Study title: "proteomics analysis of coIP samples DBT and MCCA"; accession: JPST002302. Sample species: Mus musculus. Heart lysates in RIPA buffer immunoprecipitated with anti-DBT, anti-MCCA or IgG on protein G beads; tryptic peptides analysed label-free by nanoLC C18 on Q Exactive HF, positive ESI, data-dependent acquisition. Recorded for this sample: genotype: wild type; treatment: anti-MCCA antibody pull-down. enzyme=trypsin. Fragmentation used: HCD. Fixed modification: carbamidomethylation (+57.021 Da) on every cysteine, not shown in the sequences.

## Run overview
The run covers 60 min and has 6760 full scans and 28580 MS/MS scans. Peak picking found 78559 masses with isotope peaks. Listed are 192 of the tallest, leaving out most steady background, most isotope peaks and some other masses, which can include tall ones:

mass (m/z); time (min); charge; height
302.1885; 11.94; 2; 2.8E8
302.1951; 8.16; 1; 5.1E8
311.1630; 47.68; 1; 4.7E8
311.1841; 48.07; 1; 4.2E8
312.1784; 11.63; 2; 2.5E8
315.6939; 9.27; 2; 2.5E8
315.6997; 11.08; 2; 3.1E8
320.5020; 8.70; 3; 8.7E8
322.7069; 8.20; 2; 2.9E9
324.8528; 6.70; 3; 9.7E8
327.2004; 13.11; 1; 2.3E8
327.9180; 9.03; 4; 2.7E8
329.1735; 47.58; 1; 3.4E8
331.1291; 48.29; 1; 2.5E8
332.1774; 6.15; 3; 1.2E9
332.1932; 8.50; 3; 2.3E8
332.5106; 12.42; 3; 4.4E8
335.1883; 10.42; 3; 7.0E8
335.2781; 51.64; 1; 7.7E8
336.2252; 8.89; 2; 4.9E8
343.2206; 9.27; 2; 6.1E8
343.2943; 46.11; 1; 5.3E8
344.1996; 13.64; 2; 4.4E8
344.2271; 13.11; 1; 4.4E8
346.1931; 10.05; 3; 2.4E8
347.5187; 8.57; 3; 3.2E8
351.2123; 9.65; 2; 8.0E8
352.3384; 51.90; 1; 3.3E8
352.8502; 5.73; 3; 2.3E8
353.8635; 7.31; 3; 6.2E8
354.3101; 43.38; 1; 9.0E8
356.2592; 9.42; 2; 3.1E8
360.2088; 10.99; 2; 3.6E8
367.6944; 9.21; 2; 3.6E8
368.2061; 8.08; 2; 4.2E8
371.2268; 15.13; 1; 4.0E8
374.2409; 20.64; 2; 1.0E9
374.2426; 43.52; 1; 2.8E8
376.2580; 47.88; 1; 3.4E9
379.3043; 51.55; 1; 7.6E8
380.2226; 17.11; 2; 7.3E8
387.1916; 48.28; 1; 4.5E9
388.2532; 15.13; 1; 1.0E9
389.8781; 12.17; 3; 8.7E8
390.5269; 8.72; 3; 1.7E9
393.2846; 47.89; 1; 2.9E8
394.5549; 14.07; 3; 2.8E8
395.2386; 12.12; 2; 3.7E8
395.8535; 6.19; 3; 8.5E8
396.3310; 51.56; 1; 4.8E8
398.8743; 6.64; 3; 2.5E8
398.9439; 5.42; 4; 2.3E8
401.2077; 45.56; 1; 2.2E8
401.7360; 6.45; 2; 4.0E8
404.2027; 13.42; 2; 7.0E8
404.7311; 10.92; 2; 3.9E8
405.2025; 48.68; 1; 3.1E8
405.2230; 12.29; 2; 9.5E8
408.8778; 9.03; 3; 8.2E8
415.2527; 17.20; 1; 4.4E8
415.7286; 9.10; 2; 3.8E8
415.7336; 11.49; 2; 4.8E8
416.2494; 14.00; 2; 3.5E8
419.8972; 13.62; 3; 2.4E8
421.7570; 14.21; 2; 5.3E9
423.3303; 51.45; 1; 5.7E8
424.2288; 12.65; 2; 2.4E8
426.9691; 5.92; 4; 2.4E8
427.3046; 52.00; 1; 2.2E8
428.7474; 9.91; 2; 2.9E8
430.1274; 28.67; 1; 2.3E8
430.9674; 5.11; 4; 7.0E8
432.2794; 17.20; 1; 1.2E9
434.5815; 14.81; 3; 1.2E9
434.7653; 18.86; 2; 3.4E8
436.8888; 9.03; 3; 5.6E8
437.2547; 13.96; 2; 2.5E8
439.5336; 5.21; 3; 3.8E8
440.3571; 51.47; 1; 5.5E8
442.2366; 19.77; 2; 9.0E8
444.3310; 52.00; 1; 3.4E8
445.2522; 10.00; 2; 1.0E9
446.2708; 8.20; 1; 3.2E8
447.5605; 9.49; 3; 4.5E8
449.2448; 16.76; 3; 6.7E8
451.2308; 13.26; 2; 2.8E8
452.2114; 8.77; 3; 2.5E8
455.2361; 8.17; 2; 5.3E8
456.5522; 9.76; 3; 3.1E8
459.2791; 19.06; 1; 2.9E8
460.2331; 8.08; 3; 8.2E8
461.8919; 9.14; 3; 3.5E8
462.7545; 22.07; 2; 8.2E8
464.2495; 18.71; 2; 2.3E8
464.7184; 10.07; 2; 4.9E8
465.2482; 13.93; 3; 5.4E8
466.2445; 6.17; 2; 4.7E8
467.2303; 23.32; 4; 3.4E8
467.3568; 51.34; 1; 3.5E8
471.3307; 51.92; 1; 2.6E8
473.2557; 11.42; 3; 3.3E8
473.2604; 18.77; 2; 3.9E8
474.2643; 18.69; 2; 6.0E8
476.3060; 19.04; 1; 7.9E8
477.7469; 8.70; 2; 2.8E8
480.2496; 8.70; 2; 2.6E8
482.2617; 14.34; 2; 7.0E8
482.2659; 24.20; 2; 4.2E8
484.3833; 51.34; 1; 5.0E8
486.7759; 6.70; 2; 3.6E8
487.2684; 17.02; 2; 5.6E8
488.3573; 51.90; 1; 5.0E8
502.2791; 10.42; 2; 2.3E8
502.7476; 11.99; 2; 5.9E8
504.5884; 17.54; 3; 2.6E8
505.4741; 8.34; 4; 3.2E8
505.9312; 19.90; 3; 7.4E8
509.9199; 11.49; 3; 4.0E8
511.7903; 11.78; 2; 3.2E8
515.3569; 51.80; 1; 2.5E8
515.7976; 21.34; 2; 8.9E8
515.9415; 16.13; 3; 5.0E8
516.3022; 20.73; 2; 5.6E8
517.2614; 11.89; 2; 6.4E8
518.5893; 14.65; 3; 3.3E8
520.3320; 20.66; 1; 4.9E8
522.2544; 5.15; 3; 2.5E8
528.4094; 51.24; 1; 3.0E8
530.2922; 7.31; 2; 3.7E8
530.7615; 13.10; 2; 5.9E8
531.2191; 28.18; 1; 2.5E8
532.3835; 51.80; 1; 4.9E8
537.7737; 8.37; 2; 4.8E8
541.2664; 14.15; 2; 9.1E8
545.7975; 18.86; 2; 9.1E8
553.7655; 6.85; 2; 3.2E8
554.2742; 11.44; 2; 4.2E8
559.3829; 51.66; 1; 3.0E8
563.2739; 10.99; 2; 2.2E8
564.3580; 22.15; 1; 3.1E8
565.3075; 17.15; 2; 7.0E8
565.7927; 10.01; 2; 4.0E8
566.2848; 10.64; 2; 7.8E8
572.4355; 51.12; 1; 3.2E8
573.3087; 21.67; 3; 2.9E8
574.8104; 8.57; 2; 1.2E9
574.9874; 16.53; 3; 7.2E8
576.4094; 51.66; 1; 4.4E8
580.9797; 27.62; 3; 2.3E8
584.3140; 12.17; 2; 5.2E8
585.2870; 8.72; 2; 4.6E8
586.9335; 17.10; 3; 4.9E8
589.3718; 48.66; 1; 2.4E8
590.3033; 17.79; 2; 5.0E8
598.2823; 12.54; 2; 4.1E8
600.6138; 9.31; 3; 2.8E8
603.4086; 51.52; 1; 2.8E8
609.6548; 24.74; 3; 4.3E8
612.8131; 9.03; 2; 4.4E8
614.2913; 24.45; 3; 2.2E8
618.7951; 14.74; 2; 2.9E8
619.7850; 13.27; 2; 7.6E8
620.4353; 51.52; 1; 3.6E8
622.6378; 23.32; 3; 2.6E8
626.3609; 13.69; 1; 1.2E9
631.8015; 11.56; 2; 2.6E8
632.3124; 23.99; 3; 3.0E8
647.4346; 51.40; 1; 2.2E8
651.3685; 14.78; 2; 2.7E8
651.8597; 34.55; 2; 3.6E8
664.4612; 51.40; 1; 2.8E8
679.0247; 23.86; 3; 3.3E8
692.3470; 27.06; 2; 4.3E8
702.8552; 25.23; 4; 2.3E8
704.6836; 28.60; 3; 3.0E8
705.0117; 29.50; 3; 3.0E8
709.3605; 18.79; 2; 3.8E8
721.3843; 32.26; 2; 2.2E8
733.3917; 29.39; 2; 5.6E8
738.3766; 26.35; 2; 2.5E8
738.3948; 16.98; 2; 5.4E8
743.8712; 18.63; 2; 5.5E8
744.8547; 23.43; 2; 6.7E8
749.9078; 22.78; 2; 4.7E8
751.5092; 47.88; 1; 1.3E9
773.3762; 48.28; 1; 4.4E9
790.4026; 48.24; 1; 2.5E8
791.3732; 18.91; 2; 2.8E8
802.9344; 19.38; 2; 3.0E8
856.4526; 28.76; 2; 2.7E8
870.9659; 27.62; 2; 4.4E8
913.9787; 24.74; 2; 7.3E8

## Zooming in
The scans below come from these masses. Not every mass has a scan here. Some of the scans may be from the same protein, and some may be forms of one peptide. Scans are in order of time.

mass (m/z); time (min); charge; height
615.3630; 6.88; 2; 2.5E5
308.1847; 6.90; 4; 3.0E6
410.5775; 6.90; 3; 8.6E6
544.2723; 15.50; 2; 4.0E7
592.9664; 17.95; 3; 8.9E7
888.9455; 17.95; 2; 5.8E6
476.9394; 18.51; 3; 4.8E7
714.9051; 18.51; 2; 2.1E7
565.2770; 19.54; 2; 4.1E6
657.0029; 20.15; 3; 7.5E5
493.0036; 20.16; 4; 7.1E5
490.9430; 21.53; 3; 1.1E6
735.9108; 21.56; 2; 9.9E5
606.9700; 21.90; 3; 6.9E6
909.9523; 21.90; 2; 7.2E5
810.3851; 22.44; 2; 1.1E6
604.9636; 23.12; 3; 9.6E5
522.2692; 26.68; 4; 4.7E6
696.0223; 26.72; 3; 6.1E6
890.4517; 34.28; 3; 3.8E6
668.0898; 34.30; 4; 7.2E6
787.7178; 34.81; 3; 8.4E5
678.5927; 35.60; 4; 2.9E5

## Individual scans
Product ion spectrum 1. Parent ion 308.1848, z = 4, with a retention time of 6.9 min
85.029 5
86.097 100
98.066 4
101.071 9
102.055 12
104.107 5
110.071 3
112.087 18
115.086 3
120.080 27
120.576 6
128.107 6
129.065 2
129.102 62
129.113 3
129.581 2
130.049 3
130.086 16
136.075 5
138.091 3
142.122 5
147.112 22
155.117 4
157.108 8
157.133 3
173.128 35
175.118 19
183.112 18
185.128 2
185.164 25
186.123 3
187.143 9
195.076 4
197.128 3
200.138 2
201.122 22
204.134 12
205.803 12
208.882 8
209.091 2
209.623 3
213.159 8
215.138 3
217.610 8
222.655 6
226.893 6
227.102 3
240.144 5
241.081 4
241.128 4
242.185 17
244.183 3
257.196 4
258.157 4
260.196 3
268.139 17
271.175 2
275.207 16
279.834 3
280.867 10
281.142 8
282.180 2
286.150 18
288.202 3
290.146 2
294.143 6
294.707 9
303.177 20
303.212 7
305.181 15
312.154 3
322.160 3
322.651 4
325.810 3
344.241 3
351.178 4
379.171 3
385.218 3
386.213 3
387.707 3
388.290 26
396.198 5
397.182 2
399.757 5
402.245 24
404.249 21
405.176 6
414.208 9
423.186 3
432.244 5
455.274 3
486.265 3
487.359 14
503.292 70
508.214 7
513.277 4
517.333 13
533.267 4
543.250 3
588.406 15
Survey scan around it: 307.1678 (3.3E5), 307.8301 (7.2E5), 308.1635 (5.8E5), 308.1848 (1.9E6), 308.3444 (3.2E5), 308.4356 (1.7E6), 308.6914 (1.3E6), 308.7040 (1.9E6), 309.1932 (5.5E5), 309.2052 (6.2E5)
Fragment matches: 86.097 (Imm-L/I) | 101.071 (Imm-Q) | 102.055 (Imm-E) | 112.087 (Imm-R-NH3) | 129.102 (y1-H2O) | 129.113 (a1) | 130.086 (y1-NH3) | 147.112 (y1) | 244.183 (y4^2) | 257.196 (y2-H2O) | 258.157 (a2) | 268.139 (b2-H2O) | 275.207 (y2) | 286.150 (b2) | 294.707 (y5^2) | 344.241 (y6^2) | 386.213 (a3) | 388.290 (y3) | 396.198 (b3-H2O) | 397.182 (b3-NH3) | 399.757 (y7-H2O^2) | 414.208 (b3) | 487.359 (y4) | 543.250 (b4) | 588.406 (y5)
Shortlist: {"REQEVTVLKK": "almost certain"}
From: Myosin-11 (Myh11, O08638)

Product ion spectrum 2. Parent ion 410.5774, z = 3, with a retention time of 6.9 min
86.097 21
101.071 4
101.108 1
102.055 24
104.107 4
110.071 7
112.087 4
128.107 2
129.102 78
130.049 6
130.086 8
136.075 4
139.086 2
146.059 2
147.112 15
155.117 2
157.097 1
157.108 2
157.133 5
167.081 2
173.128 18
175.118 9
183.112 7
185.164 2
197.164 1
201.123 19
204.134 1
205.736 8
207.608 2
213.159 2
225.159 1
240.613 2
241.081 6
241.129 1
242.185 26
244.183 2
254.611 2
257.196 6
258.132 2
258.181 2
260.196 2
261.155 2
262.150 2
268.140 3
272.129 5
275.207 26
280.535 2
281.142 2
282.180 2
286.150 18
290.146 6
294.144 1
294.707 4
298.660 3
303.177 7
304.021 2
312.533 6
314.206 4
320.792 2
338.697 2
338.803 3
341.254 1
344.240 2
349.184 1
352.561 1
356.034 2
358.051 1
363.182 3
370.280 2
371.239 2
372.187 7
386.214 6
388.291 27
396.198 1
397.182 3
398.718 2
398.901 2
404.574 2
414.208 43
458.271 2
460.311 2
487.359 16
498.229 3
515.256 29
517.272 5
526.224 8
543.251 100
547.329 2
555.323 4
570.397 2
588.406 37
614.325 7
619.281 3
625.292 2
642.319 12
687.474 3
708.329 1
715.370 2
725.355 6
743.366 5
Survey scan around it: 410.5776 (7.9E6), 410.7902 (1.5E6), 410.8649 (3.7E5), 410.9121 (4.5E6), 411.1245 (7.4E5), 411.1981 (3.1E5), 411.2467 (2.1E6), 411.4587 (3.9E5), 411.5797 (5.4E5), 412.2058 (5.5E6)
The same neutral mass as scan 1, at another charge and at about the same time. Shared peaks include that scan's y1, y2, y3, y4, y4^2, y5, y5^2 and y6^2.
Fragment matches: 86.097 (Imm-L/I) | 101.071 (Imm-Q) | 101.108 (Imm-K) | 102.055 (Imm-E) | 112.087 (Imm-R-NH3) | 129.102 (y1-H2O) | 130.086 (y1-NH3) | 147.112 (y1) | 173.128 (int(VT-CO)) | 183.112 (int(VT-H2O)) | 185.164 (int(VL-CO)) | 201.123 (int(VT)) | 207.608 (b3^2) | 213.159 (int(VL)) | 242.185 (int(LK)) | 244.183 (y4^2) | 257.196 (y2-H2O) | 258.181 (y2-NH3) | 268.140 (b2-H2O) | 272.129 (b4^2) | 275.207 (y2) | 286.150 (b2) | 294.707 (y5^2) | 314.206 (int(TVL)) | 341.254 (int(VLK)) | 344.240 (y6^2) | 363.182 (b6-H2O^2) | 370.280 (y3-H2O) | 372.187 (b6^2) | 386.214 (a3) | 388.291 (y3) | 396.198 (b3-H2O) | 397.182 (b3-NH3) | 404.574 (precursor-H2O^3) | 414.208 (b3) | 487.359 (y4) | 515.256 (a4) | 526.224 (b4-NH3) | 543.251 (b4) | 570.397 (y5-H2O) | 588.406 (y5) | 614.325 (a5) | 625.292 (b5-NH3) | 642.319 (b5) | 687.474 (y6) | 715.370 (a6) | 725.355 (b6-H2O) | 743.366 (b6)
Shortlist: {"REQEVTVLKK": "almost certain"}
From: Myosin-11 (Myh11, O08638)

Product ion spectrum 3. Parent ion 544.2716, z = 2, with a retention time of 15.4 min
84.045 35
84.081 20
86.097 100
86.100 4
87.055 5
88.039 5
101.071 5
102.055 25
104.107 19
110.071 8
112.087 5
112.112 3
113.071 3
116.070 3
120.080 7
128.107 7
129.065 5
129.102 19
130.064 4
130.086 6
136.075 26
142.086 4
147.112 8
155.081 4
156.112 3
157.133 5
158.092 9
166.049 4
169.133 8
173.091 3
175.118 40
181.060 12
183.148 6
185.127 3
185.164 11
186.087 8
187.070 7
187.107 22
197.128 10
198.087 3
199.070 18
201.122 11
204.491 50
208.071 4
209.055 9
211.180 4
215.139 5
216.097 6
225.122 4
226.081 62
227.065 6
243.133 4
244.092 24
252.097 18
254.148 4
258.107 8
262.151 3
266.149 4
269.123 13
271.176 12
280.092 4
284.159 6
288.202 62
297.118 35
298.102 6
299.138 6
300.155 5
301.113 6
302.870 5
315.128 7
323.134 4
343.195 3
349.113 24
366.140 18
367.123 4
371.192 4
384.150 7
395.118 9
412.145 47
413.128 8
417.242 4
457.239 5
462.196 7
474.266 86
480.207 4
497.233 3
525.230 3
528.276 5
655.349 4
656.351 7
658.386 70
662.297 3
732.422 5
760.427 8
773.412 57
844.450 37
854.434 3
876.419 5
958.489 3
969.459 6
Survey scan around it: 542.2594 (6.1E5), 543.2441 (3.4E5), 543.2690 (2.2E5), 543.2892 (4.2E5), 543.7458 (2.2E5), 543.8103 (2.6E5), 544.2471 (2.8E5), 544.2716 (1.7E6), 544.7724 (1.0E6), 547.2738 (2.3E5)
Fragment matches: 84.045 (Imm-E-H2O) | 86.097 (Imm-L/I) | 87.055 (Imm-N) | 88.039 (Imm-D) | 101.071 (int(AG-CO)) | 102.055 (a1) | 112.087 (Imm-R-NH3) | 129.065 (int(AG)) | 157.133 (int(LA-CO)) | 158.092 (y1-NH3) | 175.118 (y1) | 185.127 (int(LA)) | 186.087 (int(NA)) | 187.070 (int(AD)) | 215.139 (int(EL-CO)) | 216.097 (a2) | 225.122 (int(EL-H2O)) | 226.081 (b2-H2O) | 227.065 (b2-NH3) | 243.133 (int(EL)) | 244.092 (b2) | 258.107 (int(AGE)) | 271.176 (y2-NH3) | 288.202 (y2) | 297.118 (b3-H2O) | 298.102 (b3-NH3) | 300.155 (int(ADL)) | 301.113 (int(NAD)) | 315.128 (b3) | 371.192 (int(ADLA)) | 412.145 (b4-H2O) | 413.128 (b4-NH3) | 417.242 (y3) | 457.239 (y4-NH3) | 474.266 (y4) | 525.230 (b5-H2O) | 528.276 (y5-NH3) | 658.386 (y6) | 773.412 (y7) | 844.450 (y8) | 958.489 (y9)
Shortlist: {"ENADLAGELR": "almost certain"}
From: Myosin-11 (Myh11, O08638)

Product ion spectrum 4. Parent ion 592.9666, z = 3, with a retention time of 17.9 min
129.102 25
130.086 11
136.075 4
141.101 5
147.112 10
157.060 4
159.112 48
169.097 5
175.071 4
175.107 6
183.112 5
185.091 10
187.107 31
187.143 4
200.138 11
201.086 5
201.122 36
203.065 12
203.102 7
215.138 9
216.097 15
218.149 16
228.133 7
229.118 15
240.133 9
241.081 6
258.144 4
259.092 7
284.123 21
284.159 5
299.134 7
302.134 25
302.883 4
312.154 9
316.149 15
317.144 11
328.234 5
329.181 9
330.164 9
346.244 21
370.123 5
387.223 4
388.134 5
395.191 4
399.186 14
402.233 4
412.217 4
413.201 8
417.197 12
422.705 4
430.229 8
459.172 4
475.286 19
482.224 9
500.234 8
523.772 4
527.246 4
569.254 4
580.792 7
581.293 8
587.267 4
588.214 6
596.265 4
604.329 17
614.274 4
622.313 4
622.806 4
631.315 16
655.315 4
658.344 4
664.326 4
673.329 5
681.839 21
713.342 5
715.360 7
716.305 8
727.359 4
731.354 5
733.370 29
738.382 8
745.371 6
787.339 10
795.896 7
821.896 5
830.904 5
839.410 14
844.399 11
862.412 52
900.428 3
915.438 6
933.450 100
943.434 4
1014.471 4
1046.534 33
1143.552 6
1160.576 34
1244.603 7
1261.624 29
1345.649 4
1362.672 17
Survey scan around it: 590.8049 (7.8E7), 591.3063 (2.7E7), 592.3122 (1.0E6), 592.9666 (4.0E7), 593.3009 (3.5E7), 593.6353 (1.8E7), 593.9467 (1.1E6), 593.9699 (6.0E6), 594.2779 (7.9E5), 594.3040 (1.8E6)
Fragment matches: 129.102 (y1-H2O) | 130.086 (y1-NH3) | 147.112 (y1) | 159.112 (a2) | 169.097 (b2-H2O) | 175.071 (int(SD-CO)) | 175.107 (int(TT-CO)) | 185.091 (int(TT-H2O)) | 187.107 (b2) | 187.143 (int(LT-CO)) | 200.138 (y2-H2O) | 201.086 (int(AE)) | 201.122 (y2-NH3) | 203.065 (int(SD)) | 203.102 (int(TT)) | 215.138 (int(LT)) | 216.097 (int(TN)) | 218.149 (y2) | 228.133 (int(NL)) | 229.118 (int(DL)) | 240.133 (int(EK-H2O)) | 241.081 (int(EE-H2O)) | 258.144 (int(EK)) | 259.092 (int(EE)) | 284.123 (b3-H2O) | 299.134 (int(TTN-H2O)) | 302.134 (b3) | 312.154 (int(DLT-H2O)) | 316.149 (int(SDL)) | 317.144 (int(TTN)) | 328.234 (y3-H2O) | 329.181 (int(TNL)) | 330.164 (int(DLT)) | 346.244 (y3) | 370.123 (int(EEE-H2O)) | 388.134 (int(EEE)) | 417.197 (int(SDLT)) | 422.705 (y7-H2O^2) | 430.229 (int(LTTN)) | 459.172 (int(AEEE)) | 475.286 (y4) | 523.772 (y9^2) | 580.792 (y10^2) | 581.293 (y10^2 iso1) | 604.329 (y5) | 622.313 (y11-H2O^2) | 622.806 (y11-NH3^2) | 631.315 (y11^2) | 673.329 (y12-NH3^2) | 681.839 (y12^2) | 713.342 (b7-H2O) | 715.360 (y6-H2O) | 731.354 (b7) | 733.370 (y6) | 738.382 (y13^2) | 795.896 (y14^2) | 830.904 (y15-NH3^2) | 839.410 (y15^2) | 844.399 (y7-H2O) | 862.412 (y7) | 915.438 (y8-H2O) | 933.450 (y8) | 1046.534 (y9) | 1143.552 (y10-NH3) | 1160.576 (y10) | 1244.603 (y11-NH3) | 1261.624 (y11) | 1345.649 (y12-NH3) | 1362.672 (y12)
Shortlist: {"VSDLTTNLAEEEEKAK": "almost certain"}
From: Myosin-11 (Myh11, O08638)

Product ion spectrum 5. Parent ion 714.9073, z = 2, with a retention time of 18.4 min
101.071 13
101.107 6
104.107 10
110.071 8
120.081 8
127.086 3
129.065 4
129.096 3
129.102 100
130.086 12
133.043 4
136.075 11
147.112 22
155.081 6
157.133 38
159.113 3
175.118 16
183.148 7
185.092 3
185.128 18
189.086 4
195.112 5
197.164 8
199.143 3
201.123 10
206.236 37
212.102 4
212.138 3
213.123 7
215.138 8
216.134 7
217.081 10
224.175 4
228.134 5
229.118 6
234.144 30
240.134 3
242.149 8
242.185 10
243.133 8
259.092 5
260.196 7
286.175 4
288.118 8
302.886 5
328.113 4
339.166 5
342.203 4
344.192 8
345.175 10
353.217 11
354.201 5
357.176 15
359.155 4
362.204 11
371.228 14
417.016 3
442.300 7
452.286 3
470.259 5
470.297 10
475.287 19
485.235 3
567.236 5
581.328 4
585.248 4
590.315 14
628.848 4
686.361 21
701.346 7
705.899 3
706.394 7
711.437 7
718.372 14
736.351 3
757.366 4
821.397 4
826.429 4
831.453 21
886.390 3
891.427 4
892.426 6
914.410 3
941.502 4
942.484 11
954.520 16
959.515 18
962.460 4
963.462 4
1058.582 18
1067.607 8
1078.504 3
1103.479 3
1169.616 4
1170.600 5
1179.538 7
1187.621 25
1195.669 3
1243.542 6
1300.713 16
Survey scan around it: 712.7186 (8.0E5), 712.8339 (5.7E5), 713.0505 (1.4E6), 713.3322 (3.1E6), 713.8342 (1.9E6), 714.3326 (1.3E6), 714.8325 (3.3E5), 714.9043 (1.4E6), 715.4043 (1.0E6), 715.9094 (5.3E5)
Fragment matches: 101.071 (Imm-Q) | 101.107 (a1) | 129.102 (y1-H2O) | 130.086 (y1-NH3) | 147.112 (y1) | 201.123 (int(EV-CO)) | 215.138 (int(LE-CO)) | 216.134 (y2-H2O) | 224.175 (b2-H2O) | 228.134 (int(VQ)) | 229.118 (int(EV)) | 234.144 (y2) | 242.149 (int(QL)) | 242.185 (b2) | 243.133 (int(LE)) | 339.166 (int(EVQ-H2O)) | 342.203 (int(LEV)) | 344.192 (y3-H2O) | 345.175 (y3-NH3) | 353.217 (b3-H2O) | 354.201 (b3-NH3) | 357.176 (int(EVQ)) | 362.204 (y3) | 371.228 (b3) | 442.300 (a4) | 452.286 (b4-H2O) | 470.259 (int(LEVQ)) | 470.297 (b4) | 475.287 (y4) | 485.235 (int(QLQD)) | 581.328 (b5-NH3) | 590.315 (y5) | 701.346 (y6-NH3) | 705.899 (precursor-H2O^2) | 706.394 (precursor-NH3^2) | 711.437 (b6) | 718.372 (y6) | 831.453 (y7) | 941.502 (y8-H2O) | 942.484 (y8-NH3) | 954.520 (b8) | 959.515 (y8) | 1058.582 (y9) | 1067.607 (b9) | 1169.616 (y10-H2O) | 1170.600 (y10-NH3) | 1187.621 (y10) | 1195.669 (b10) | 1300.713 (y11)
Shortlist: {"KLEVQLQDLQSK": "almost certain"}
From: Myosin-11 (Myh11, O08638)

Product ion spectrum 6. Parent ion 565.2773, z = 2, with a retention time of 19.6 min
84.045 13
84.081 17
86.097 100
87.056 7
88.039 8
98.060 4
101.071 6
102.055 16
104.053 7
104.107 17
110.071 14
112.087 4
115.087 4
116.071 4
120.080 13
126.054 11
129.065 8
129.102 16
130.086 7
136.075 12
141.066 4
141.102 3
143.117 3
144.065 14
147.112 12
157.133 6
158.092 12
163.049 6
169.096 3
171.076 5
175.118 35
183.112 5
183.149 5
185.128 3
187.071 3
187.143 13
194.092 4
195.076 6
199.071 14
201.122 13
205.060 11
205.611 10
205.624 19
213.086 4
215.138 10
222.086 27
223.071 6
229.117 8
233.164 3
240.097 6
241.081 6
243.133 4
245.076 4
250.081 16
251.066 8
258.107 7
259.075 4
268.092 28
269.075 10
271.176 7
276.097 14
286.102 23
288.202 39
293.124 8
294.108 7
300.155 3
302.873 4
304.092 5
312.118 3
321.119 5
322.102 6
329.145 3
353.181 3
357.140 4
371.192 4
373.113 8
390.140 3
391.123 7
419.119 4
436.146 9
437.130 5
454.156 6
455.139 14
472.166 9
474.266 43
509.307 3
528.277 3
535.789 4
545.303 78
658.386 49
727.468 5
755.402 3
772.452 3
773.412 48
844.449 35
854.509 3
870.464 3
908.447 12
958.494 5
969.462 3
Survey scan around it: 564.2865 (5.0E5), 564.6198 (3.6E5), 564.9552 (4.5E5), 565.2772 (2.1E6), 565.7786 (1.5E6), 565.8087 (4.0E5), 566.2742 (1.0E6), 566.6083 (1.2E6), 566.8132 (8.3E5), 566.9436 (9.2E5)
Relative to scan 3, this peptide measures about 42.01 Da heavier. Shared peaks include that scan's y1, y2, y4, y6, y7, y8 and y9. Moved by the same mass: that scan's b2 to 286.102, b3 to 357.140.
Fragment matches: 84.045 (Imm-E-H2O) | 86.097 (Imm-L/I) | 87.056 (Imm-N) | 88.039 (Imm-D) | 101.071 (int(AG-CO)) | 102.055 (Imm-E) | 112.087 (Imm-R-NH3) | 129.065 (int(AG)) | 144.065 (a1) | 157.133 (int(LA-CO)) | 158.092 (y1-NH3) | 175.118 (y1) | 185.128 (int(LA)) | 187.071 (int(AD)) | 201.122 (int(DL-CO)) | 215.138 (int(EL-CO)) | 229.117 (int(DL)) | 243.133 (int(EL)) | 258.107 (a2) | 268.092 (b2-H2O) | 269.075 (b2-NH3) | 271.176 (y2-NH3) | 286.102 (b2) | 288.202 (y2) | 300.155 (int(ADL)) | 329.145 (a3) | 357.140 (b3) | 371.192 (int(ADLA)) | 454.156 (b4-H2O) | 455.139 (b4-NH3) | 472.166 (b4) | 474.266 (y4) | 528.277 (y5-NH3) | 545.303 (y5) | 658.386 (y6) | 755.402 (y7-H2O) | 773.412 (y7) | 844.449 (y8) | 958.494 (y9)
Shortlist: {"(ac)-ENADLAGELR": "highly likely"}
From: Myosin-11 (Myh11, O08638)

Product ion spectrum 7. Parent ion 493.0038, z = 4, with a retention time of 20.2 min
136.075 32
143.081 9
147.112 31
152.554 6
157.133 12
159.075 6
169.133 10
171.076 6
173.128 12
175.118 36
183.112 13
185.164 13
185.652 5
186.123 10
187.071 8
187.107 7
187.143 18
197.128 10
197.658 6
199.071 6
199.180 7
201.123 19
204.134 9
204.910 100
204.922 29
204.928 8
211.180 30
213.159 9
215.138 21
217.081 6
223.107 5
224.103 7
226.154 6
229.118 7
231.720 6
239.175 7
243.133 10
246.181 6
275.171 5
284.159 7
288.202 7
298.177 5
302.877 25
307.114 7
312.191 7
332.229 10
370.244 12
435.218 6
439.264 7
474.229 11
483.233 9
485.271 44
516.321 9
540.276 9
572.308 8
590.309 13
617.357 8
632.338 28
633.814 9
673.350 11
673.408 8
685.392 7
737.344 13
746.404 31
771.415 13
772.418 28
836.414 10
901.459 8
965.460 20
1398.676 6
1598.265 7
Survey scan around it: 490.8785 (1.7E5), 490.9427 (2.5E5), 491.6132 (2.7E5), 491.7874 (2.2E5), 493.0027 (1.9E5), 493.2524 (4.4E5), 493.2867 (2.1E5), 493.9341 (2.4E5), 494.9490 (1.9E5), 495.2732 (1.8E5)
Fragment matches: 147.112 (y1) | 332.229 (y3) | 370.244 (b3) | 474.229 (y8-H2O^2) | 483.233 (y8^2) | 485.271 (b4) | 572.308 (y5-H2O) | 590.309 (y5) | 632.338 (b5) | 633.814 (y11^2) | 673.350 (y6-CH4SO) | 737.344 (y6) | 772.418 (y7-CH4SO) | 836.414 (y7) | 901.459 (y8-CH4SO) | 965.460 (y8)
Shortlist: {"KLQDFASTIEVM(ox)EEGKK": "almost certain"}
From: Myosin-11 (Myh11, O08638)

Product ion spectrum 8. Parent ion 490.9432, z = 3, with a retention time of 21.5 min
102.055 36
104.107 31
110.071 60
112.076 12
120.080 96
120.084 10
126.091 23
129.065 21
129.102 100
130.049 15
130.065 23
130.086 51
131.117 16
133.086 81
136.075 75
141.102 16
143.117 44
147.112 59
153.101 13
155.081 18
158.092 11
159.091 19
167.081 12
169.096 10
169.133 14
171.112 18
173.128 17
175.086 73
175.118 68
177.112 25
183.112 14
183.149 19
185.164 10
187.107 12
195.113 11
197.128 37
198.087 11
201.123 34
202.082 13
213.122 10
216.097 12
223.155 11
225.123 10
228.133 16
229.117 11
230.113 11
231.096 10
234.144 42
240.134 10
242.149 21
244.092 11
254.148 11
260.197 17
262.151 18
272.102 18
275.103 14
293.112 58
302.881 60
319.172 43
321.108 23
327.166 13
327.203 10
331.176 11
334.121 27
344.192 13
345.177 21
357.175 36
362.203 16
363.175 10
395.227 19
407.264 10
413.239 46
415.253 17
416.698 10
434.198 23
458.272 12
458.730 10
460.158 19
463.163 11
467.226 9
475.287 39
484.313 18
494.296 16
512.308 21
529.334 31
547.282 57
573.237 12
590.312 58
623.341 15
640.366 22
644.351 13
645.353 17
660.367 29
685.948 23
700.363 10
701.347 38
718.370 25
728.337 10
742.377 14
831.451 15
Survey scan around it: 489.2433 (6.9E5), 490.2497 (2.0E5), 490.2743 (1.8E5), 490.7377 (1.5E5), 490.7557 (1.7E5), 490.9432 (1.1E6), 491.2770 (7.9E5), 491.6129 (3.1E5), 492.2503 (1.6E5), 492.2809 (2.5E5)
Compared with scan 5, this peptide measures about 42.01 Da heavier. The peaks in common include that scan's y1, y2, y3, y4, y5, y6 and y7. Shifted by that mass: that scan's b3 to 413.239, b4 to 512.308.
Fragment matches: 102.055 (Imm-E) | 129.102 (y1-H2O) | 130.086 (y1-NH3) | 143.117 (a1) | 147.112 (y1) | 171.112 (b1) | 234.144 (y2) | 344.192 (y3-H2O) | 345.177 (y3-NH3) | 357.175 (int(EVQ)) | 362.203 (y3) | 395.227 (b3-H2O) | 413.239 (b3) | 475.287 (y4) | 484.313 (a4) | 494.296 (b4-H2O) | 512.308 (b4) | 590.312 (y5) | 623.341 (b5-NH3) | 640.366 (b5) | 700.363 (y6-H2O) | 701.347 (y6-NH3) | 718.370 (y6) | 831.451 (y7)
Shortlist: {"(ac)-KLEVQLQDLQSK": "highly likely"}
From: Myosin-11 (Myh11, O08638)

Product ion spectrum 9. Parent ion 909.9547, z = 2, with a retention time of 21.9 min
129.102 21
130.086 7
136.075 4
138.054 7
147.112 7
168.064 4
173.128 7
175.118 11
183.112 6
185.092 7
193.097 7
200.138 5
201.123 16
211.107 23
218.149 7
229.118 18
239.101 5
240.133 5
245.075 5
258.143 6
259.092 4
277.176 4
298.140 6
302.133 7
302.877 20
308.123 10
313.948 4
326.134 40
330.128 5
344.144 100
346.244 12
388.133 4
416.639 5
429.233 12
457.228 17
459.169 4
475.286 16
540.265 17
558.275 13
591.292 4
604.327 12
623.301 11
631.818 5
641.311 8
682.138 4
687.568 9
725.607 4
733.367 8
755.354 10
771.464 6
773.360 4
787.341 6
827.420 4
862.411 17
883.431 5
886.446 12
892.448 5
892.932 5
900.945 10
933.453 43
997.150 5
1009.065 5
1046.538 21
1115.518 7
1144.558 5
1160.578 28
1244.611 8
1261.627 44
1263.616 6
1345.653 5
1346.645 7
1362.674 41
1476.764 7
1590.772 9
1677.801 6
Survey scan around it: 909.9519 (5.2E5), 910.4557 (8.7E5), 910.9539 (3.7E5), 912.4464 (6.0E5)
Compared with scan 4, the neutral mass is about 42.02 Da heavier. Shared peaks include that scan's y5, y6, y7, y8, y9, y10, y11 and y12. Moved by the same mass: scan 4's b2 to 229.118, b3 to 344.144, b7 to 773.360.
Fragment matches: 129.102 (y1-H2O) | 130.086 (y1-NH3) | 147.112 (y1) | 200.138 (y2-H2O) | 201.123 (a2) | 211.107 (b2-H2O) | 218.149 (y2) | 229.118 (b2) | 240.133 (int(EK-H2O)) | 258.143 (int(EK)) | 259.092 (int(EE)) | 326.134 (b3-H2O) | 330.128 (int(AEE)) | 344.144 (b3) | 346.244 (y3) | 388.133 (int(EEE)) | 429.233 (a4) | 457.228 (b4) | 459.169 (int(AEEE)) | 475.286 (y4) | 540.265 (b5-H2O) | 558.275 (b5) | 604.327 (y5) | 641.311 (b6-H2O) | 733.367 (y6) | 755.354 (b7-H2O) | 773.360 (b7) | 862.411 (y7) | 886.446 (b8) | 900.945 (precursor-H2O^2) | 933.453 (y8) | 1046.538 (y9) | 1160.578 (y10) | 1244.611 (y11-NH3) | 1261.627 (y11) | 1345.653 (y12-NH3) | 1346.645 (y12-NH3 iso1) | 1362.674 (y12) | 1590.772 (y14) | 1677.801 (y15)
Shortlist: {"(ac)-VSDLTTNLAEEEEKAK": "highly likely"}
From: Myosin-11 (Myh11, O08638)

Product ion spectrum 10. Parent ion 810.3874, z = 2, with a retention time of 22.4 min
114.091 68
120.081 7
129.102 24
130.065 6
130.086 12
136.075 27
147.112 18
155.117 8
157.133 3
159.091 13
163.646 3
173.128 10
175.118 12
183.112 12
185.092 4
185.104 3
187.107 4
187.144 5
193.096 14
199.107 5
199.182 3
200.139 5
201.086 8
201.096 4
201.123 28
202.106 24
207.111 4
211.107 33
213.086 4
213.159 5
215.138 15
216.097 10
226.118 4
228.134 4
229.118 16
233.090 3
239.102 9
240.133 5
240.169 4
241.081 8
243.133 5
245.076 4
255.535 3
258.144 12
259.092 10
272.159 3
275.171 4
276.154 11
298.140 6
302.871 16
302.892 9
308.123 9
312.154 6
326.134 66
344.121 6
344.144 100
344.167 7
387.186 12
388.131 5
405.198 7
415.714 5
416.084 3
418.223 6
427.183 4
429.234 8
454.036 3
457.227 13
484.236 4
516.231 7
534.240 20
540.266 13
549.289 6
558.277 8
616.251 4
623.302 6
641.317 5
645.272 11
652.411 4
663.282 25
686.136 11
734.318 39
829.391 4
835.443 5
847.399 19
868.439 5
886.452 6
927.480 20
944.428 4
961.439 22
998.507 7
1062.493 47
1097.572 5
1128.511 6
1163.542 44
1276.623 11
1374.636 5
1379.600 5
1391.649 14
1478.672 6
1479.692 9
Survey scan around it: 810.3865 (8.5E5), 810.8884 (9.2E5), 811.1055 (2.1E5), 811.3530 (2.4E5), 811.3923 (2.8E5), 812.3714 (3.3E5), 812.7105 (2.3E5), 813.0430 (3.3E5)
Relative to scan 9, this peptide measures about 199.13 Da lighter. The peaks in common include that scan's b2, b3, b4, b5, b8 and y1. Moved by the same mass: that scan's y4 to 276.154 (y2 here), y5 to 405.198 (y3 here), y6 to 534.240 (y4 here), y7 to 663.282 (y5 here), y8 to 734.318 (y6 here).
Fragment matches: 114.091 (a1) | 129.102 (y1-H2O) | 130.086 (y1-NH3) | 147.112 (y1) | 187.144 (int(LT-CO)) | 200.139 (int(NL-CO)) | 201.086 (int(AE)) | 201.123 (a2) | 211.107 (b2-H2O) | 215.138 (int(LT)) | 216.097 (int(TN)) | 228.134 (int(NL)) | 229.118 (b2) | 241.081 (int(EE-H2O)) | 258.144 (y2-H2O) | 259.092 (int(EE)) | 276.154 (y2) | 326.134 (b3-H2O) | 344.144 (b3) | 387.186 (y3-H2O) | 388.131 (int(EEE)) | 405.198 (y3) | 429.234 (a4) | 457.227 (b4) | 516.231 (y4-H2O) | 534.240 (y4) | 540.266 (b5-H2O) | 558.277 (b5) | 641.317 (b6-H2O) | 645.272 (y5-H2O) | 663.282 (y5) | 734.318 (y6) | 829.391 (y7-H2O) | 847.399 (y7) | 868.439 (b8-H2O) | 886.452 (b8) | 944.428 (y8-NH3) | 961.439 (y8) | 1062.493 (y9) | 1163.542 (y10) | 1276.623 (y11) | 1374.636 (y12-NH3) | 1391.649 (y12) | 1478.672 (y13)
Shortlist: {"(ac)-VSDLTTNLAEEEEK": "highly likely"}
From: Myosin-11 (Myh11, O08638)

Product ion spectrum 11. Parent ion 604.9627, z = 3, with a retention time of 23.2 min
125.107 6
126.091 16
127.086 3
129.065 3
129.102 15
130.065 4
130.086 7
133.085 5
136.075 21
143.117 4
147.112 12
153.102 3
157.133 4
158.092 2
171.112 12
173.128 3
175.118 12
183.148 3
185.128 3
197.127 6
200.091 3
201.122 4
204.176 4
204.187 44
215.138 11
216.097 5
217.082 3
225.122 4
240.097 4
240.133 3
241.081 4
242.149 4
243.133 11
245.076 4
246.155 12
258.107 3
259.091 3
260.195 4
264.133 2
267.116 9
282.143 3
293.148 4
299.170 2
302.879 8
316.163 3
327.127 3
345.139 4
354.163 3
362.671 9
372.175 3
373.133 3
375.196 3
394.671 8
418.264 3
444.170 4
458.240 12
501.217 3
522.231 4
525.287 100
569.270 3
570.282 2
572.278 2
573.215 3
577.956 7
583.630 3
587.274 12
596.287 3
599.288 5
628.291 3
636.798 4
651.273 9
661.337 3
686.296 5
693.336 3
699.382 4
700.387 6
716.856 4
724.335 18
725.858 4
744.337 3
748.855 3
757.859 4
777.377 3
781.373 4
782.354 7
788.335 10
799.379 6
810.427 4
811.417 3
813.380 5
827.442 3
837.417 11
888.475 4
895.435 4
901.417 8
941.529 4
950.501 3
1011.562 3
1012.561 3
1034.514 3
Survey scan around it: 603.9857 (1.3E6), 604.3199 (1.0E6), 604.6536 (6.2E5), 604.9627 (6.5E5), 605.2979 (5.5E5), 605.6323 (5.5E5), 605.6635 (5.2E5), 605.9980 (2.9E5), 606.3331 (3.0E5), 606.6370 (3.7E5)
Fragment matches: 143.117 (a1) | 158.092 (y1-NH3) | 171.112 (b1) | 175.118 (y1) | 246.155 (y2) | 282.143 (b2-NH3) | 299.170 (b2) | 354.163 (int(ELE-H2O)) | 362.671 (y6-CH4SO^2) | 372.175 (int(ELE)) | 375.196 (y3) | 394.671 (y6^2) | 501.217 (int(ELEE)) | 522.231 (y4) | 572.278 (y9^2) | 583.630 (precursor-CH4SO^3) | 587.274 (y5-CH4SO) | 599.288 (precursor-NH3^3) | 636.798 (y10^2) | 651.273 (y5) | 661.337 (y11-CH4SO^2) | 693.336 (y11^2) | 724.335 (y6-CH4SO) | 725.858 (y12-CH4SO^2) | 748.855 (y12-H2O^2) | 757.859 (y12^2) | 781.373 (b6-H2O) | 782.354 (b6-NH3) | 788.335 (y6) | 799.379 (b6) | 813.380 (y13-NH3^2) | 837.417 (y7-CH4SO) | 895.435 (b7-NH3) | 901.417 (y7) | 950.501 (y8-CH4SO)
Shortlist: {"(ac)-KQELEEILHEM(ox)EAR": "highly likely"}
From: Myosin-11 (Myh11, O08638)

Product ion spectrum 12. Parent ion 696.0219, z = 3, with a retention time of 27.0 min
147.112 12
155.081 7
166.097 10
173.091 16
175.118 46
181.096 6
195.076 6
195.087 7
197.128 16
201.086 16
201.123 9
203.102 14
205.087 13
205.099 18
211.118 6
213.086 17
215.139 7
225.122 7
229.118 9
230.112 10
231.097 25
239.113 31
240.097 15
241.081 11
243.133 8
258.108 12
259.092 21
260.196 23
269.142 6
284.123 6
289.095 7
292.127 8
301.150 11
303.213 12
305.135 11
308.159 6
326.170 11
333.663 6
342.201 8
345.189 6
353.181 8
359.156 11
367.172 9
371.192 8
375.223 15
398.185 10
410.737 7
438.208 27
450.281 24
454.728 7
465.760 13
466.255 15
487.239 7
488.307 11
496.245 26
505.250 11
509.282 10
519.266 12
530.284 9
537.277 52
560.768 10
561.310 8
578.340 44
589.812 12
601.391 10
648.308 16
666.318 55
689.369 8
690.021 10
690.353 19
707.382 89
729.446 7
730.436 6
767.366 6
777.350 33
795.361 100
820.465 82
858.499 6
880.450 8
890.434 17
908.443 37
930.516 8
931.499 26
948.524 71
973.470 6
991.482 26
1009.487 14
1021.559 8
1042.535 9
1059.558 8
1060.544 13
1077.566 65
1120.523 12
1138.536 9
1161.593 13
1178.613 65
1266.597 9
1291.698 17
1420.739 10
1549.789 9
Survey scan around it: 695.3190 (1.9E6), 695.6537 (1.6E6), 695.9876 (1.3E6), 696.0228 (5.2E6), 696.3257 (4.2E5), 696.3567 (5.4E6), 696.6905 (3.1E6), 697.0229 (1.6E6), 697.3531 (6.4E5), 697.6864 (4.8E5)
Fragment matches: 175.118 (y1) | 197.128 (int(LT-H2O)) | 201.123 (int(VE-CO)) | 203.102 (int(TE-CO)) | 211.118 (a2) | 213.086 (int(TE-H2O)) | 215.139 (int(LT)) | 225.122 (int(EL-H2O)) | 229.118 (int(VE)) | 230.112 (int(TQ)) | 231.097 (int(TE)) | 239.113 (b2) | 240.097 (int(EQ-H2O)) | 241.081 (int(EE-H2O)) | 243.133 (int(EL)) | 258.108 (int(EQ)) | 259.092 (int(EE)) | 269.142 (b5^2) | 301.150 (int(TQA)) | 303.213 (y2) | 333.663 (b6^2) | 345.189 (y5-H2O^2) | 353.181 (int(EQL-H2O)) | 359.156 (int(TEQ)) | 367.172 (b3) | 371.192 (int(EQL)) | 398.185 (b7^2) | 410.737 (y6^2) | 438.208 (b4) | 450.281 (y3) | 454.728 (b8^2) | 465.760 (y7-H2O^2) | 466.255 (y7-NH3^2) | 496.245 (b9-H2O^2) | 505.250 (b9^2) | 509.282 (a5) | 519.266 (b5-H2O) | 530.284 (y8-H2O^2) | 537.277 (b5) | 560.768 (b10-H2O^2) | 561.310 (y4-NH3) | 578.340 (y4) | 589.812 (y9^2) | 648.308 (b6-H2O) | 666.318 (b6) | 689.369 (y5-H2O) | 690.021 (precursor-H2O^3) | 690.353 (precursor-H2O^3 iso1) | 707.382 (y5) | 767.366 (a7) | 777.350 (b7-H2O) | 795.361 (b7) | 820.465 (y6) | 880.450 (a8) | 890.434 (b8-H2O) | 908.443 (b8) | 930.516 (y7-H2O) | 931.499 (y7-NH3) | 948.524 (y7) | 991.482 (b9-H2O) | 1009.487 (b9) | 1059.558 (y8-H2O) | 1060.544 (y8-NH3) | 1077.566 (y8) | 1120.523 (b10-H2O) | 1138.536 (b10) | 1161.593 (y9-NH3) | 1178.613 (y9) | 1266.597 (b11) | 1291.698 (y10) | 1420.739 (y11) | 1549.789 (y12)
Shortlist: {"HTQAVEELTEQLEQFKR": "almost certain"}
From: Myosin-11 (Myh11, O08638)

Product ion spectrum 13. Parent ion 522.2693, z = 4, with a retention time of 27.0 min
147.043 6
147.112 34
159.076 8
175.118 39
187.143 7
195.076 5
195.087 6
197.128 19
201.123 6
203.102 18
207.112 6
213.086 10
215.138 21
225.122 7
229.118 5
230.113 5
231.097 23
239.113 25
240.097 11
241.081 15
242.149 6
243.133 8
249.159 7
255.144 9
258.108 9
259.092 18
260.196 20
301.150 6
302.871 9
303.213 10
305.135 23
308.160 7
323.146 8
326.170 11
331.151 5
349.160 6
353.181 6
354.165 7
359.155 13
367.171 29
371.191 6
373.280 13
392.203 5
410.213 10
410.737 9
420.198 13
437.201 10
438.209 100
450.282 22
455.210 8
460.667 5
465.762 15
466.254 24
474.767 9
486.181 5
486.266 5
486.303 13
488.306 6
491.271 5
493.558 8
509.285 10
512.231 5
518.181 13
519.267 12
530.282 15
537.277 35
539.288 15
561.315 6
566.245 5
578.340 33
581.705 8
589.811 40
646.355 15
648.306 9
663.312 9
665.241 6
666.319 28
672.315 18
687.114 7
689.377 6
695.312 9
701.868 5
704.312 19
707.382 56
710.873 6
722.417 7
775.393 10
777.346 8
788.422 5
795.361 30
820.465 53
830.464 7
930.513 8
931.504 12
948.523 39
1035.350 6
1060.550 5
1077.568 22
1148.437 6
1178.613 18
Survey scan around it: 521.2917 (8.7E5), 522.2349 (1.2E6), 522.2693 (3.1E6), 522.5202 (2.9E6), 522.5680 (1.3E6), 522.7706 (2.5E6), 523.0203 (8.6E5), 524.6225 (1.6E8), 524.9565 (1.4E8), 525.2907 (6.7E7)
The same neutral mass as scan 12, in a different charge state and at about the same time. Recurring here: that scan's y4, y5, y6, y6^2, y7, y8, y9 and y9^2.
Fragment matches: 175.118 (y1) | 187.143 (int(LT-CO)) | 197.128 (int(LT-H2O)) | 201.123 (int(VE-CO)) | 203.102 (int(TE-CO)) | 213.086 (int(TE-H2O)) | 215.138 (int(LT)) | 225.122 (int(EL-H2O)) | 229.118 (int(VE)) | 230.113 (int(TQ)) | 231.097 (int(TE)) | 239.113 (b2) | 240.097 (int(EQ-H2O)) | 241.081 (int(EE-H2O)) | 242.149 (int(QL)) | 243.133 (int(EL)) | 258.108 (int(EQ)) | 259.092 (int(EE)) | 301.150 (int(TQA)) | 303.213 (y2) | 349.160 (b3-H2O) | 353.181 (int(EQL-H2O)) | 359.155 (int(TEQ)) | 367.171 (b3) | 371.191 (int(EQL)) | 410.213 (a4) | 410.737 (y6^2) | 420.198 (b4-H2O) | 438.209 (b4) | 450.282 (y3) | 465.762 (y7-H2O^2) | 466.254 (y7-NH3^2) | 474.767 (y7^2) | 509.285 (a5) | 519.267 (b5-H2O) | 530.282 (y8-H2O^2) | 537.277 (b5) | 539.288 (y8^2) | 561.315 (y4-NH3) | 578.340 (y4) | 589.811 (y9^2) | 646.355 (y10^2) | 648.306 (b6-H2O) | 666.319 (b6) | 689.377 (y5-H2O) | 701.868 (y11-H2O^2) | 707.382 (y5) | 710.873 (y11^2) | 775.393 (y12^2) | 777.346 (b7-H2O) | 795.361 (b7) | 820.465 (y6) | 930.513 (y7-H2O) | 931.504 (y7-NH3) | 948.523 (y7) | 1077.568 (y8) | 1178.613 (y9)
Shortlist: {"HTQAVEELTEQLEQFKR": "almost certain"}
From: Myosin-11 (Myh11, O08638)

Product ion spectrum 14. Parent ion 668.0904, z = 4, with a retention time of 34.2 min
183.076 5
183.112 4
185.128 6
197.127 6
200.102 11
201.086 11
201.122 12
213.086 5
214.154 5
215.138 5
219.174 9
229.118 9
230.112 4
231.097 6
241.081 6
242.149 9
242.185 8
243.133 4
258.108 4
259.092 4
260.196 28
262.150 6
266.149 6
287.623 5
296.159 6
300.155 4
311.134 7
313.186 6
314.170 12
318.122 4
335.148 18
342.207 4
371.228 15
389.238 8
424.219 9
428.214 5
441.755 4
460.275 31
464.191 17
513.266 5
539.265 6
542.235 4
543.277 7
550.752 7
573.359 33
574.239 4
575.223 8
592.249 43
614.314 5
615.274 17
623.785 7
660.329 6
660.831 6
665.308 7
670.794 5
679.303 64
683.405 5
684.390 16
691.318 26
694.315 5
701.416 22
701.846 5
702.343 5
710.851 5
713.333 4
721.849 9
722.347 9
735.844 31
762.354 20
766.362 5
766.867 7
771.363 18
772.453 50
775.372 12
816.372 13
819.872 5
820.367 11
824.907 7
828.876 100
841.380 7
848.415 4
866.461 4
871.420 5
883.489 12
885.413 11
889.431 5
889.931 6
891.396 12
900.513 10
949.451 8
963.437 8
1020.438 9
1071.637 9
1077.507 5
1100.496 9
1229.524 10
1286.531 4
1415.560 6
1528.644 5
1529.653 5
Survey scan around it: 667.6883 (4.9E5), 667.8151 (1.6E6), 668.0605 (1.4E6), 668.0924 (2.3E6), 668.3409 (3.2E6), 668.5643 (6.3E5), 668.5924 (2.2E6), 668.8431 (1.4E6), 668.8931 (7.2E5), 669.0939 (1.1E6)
Fragment matches: 183.076 (int(AE-H2O)) | 185.128 (int(IA)) | 200.102 (int(QA)) | 201.086 (int(AE)) | 201.122 (int(DL-CO)) | 214.154 (int(QI-CO)) | 215.138 (int(LE-CO)) | 229.118 (int(DL)) | 230.112 (int(EQ-CO)) | 242.149 (int(QI)) | 242.185 (b2) | 243.133 (int(LE)) | 258.108 (int(EQ)) | 260.196 (y2) | 296.159 (int(IAE-H2O)) | 300.155 (int(LEG)) | 313.186 (int(QIA)) | 314.170 (int(IAE)) | 342.207 (y6-H2O^2) | 371.228 (b3) | 389.238 (y3) | 428.214 (int(QIAD)) | 441.755 (y8-H2O^2) | 460.275 (y4) | 542.235 (b10-NH3^2) | 543.277 (b5) | 550.752 (b10^2) | 573.359 (y5) | 614.314 (b6) | 615.274 (b11^2) | 670.794 (b12-NH3^2) | 679.303 (b12^2) | 683.405 (y6-H2O) | 684.390 (y6-NH3) | 701.416 (y6) | 735.844 (b13^2) | 762.354 (b14-H2O^2) | 771.363 (b14^2) | 772.453 (y7) | 816.372 (b8) | 819.872 (b15-H2O^2) | 820.367 (b15-NH3^2) | 828.876 (b15^2) | 883.489 (y8-NH3) | 885.413 (b16^2) | 900.513 (y8) | 949.451 (b17^2) | 963.437 (b9) | 1100.496 (b10)
Shortlist: {"KLEGDASDFHEQIADLQAQIAELK": "almost certain"}
From: Myosin-11 (Myh11, O08638)

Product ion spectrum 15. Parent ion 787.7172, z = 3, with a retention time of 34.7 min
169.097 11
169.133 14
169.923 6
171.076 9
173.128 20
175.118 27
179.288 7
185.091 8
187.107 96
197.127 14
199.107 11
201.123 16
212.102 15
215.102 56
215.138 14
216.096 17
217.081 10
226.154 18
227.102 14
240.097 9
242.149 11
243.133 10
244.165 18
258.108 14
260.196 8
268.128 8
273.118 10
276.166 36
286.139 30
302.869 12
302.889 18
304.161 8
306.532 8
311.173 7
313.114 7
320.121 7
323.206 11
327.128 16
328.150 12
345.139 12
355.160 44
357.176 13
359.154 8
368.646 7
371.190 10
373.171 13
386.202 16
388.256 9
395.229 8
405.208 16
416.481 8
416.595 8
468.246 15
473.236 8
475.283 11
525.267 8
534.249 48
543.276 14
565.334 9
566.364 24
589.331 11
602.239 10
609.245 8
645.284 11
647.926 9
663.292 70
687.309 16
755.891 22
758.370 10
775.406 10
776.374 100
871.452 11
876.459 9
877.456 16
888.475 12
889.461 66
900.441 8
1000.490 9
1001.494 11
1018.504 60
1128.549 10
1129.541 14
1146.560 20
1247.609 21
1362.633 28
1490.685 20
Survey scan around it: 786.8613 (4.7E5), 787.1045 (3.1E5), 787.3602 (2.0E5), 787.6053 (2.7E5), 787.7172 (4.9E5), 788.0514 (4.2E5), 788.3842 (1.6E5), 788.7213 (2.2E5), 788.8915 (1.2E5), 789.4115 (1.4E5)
Fragment matches: 173.128 (int(SL-CO)) | 175.118 (y1) | 187.107 (a2) | 201.123 (int(SL)) | 215.102 (b2) | 215.138 (int(EL-CO)) | 216.096 (int(SQ)) | 217.081 (int(DT)) | 240.097 (int(QE-H2O)) | 242.149 (int(QL)) | 243.133 (int(EL)) | 258.108 (int(QE)) | 268.128 (b3-H2O) | 273.118 (int(GSQ)) | 276.166 (y2) | 286.139 (b3) | 327.128 (int(QDT-H2O)) | 345.139 (int(QDT)) | 355.160 (b4-H2O) | 357.176 (int(LQD)) | 359.154 (int(TQE)) | 371.190 (int(QEL)) | 373.171 (b4) | 386.202 (int(LGSQ)) | 405.208 (y3) | 468.246 (b5-H2O) | 525.267 (b6-H2O) | 534.249 (y4) | 543.276 (b6) | 645.284 (y5-H2O) | 663.292 (y5) | 758.370 (b8) | 776.374 (y6) | 871.452 (b9) | 889.461 (y7) | 1000.490 (y8-H2O) | 1001.494 (y8-H2O iso1) | 1018.504 (y8) | 1128.549 (y9-H2O) | 1129.541 (y9-NH3) | 1146.560 (y9) | 1247.609 (y10) | 1362.633 (y11) | 1490.685 (y12)
Shortlist: {"DVASLGSQLQDTQELLQ(deam)EETR": "almost certain"}
From: Myosin-11 (Myh11, O08638)

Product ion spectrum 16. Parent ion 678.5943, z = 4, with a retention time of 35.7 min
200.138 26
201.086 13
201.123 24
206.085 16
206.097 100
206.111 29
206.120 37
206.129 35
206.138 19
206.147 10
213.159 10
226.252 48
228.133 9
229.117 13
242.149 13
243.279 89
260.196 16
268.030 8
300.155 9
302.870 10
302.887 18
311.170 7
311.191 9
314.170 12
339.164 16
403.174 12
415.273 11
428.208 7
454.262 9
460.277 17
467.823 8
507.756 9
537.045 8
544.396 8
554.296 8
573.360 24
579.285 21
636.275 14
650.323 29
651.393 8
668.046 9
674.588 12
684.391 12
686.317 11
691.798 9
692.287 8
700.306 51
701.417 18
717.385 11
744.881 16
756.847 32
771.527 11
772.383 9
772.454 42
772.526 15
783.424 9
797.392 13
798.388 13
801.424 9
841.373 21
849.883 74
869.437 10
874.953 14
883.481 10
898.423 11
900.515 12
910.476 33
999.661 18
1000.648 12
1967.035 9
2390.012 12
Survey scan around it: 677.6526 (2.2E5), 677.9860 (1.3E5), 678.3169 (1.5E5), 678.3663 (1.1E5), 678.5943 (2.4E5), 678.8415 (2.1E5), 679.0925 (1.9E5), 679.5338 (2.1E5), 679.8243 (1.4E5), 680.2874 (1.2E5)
Fragment matches: no assignments
Shortlist: unknown

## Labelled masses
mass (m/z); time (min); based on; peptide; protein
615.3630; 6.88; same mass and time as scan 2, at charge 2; REQEVTVLKK; Myh11
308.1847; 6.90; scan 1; REQEVTVLKK; Myh11
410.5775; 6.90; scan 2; REQEVTVLKK; Myh11
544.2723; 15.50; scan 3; ENADLAGELR; Myh11
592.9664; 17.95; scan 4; VSDLTTNLAEEEEKAK; Myh11
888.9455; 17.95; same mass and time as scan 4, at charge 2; VSDLTTNLAEEEEKAK; Myh11
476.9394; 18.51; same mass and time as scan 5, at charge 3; KLEVQLQDLQSK; Myh11
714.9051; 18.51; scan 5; KLEVQLQDLQSK; Myh11
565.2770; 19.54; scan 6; (ac)-ENADLAGELR; Myh11
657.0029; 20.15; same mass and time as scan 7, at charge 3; KLQDFASTIEVM(ox)EEGKK; Myh11
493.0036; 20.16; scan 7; KLQDFASTIEVM(ox)EEGKK; Myh11
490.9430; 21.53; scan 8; (ac)-KLEVQLQDLQSK; Myh11
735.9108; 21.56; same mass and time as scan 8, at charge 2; (ac)-KLEVQLQDLQSK; Myh11
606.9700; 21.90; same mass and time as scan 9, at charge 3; (ac)-VSDLTTNLAEEEEKAK; Myh11
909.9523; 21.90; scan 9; (ac)-VSDLTTNLAEEEEKAK; Myh11
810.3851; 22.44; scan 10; (ac)-VSDLTTNLAEEEEK; Myh11
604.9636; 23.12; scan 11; (ac)-KQELEEILHEM(ox)EAR; Myh11
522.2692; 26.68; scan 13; HTQAVEELTEQLEQFKR; Myh11
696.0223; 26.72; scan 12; HTQAVEELTEQLEQFKR; Myh11
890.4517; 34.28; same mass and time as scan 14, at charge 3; KLEGDASDFHEQIADLQAQIAELK; Myh11
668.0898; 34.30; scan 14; KLEGDASDFHEQIADLQAQIAELK; Myh11
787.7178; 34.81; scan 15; DVASLGSQLQDTQELLQ(deam)EETR; Myh11
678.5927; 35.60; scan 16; unknown; -

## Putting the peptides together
- Scans 1, 2, 3, 4, 5, 6, 7, 8, 9, 10, 11, 12, 13, 14 and 15: 10 peptides of Myosin-11 (Myh11, O08638). These scans cover residues 917-930, 1008-1023, 1059-1082, 1172-1181, 1201-1217, 1232-1241, 1256-1267, 1309-1329 and 1379-1395 of its 1972 residues.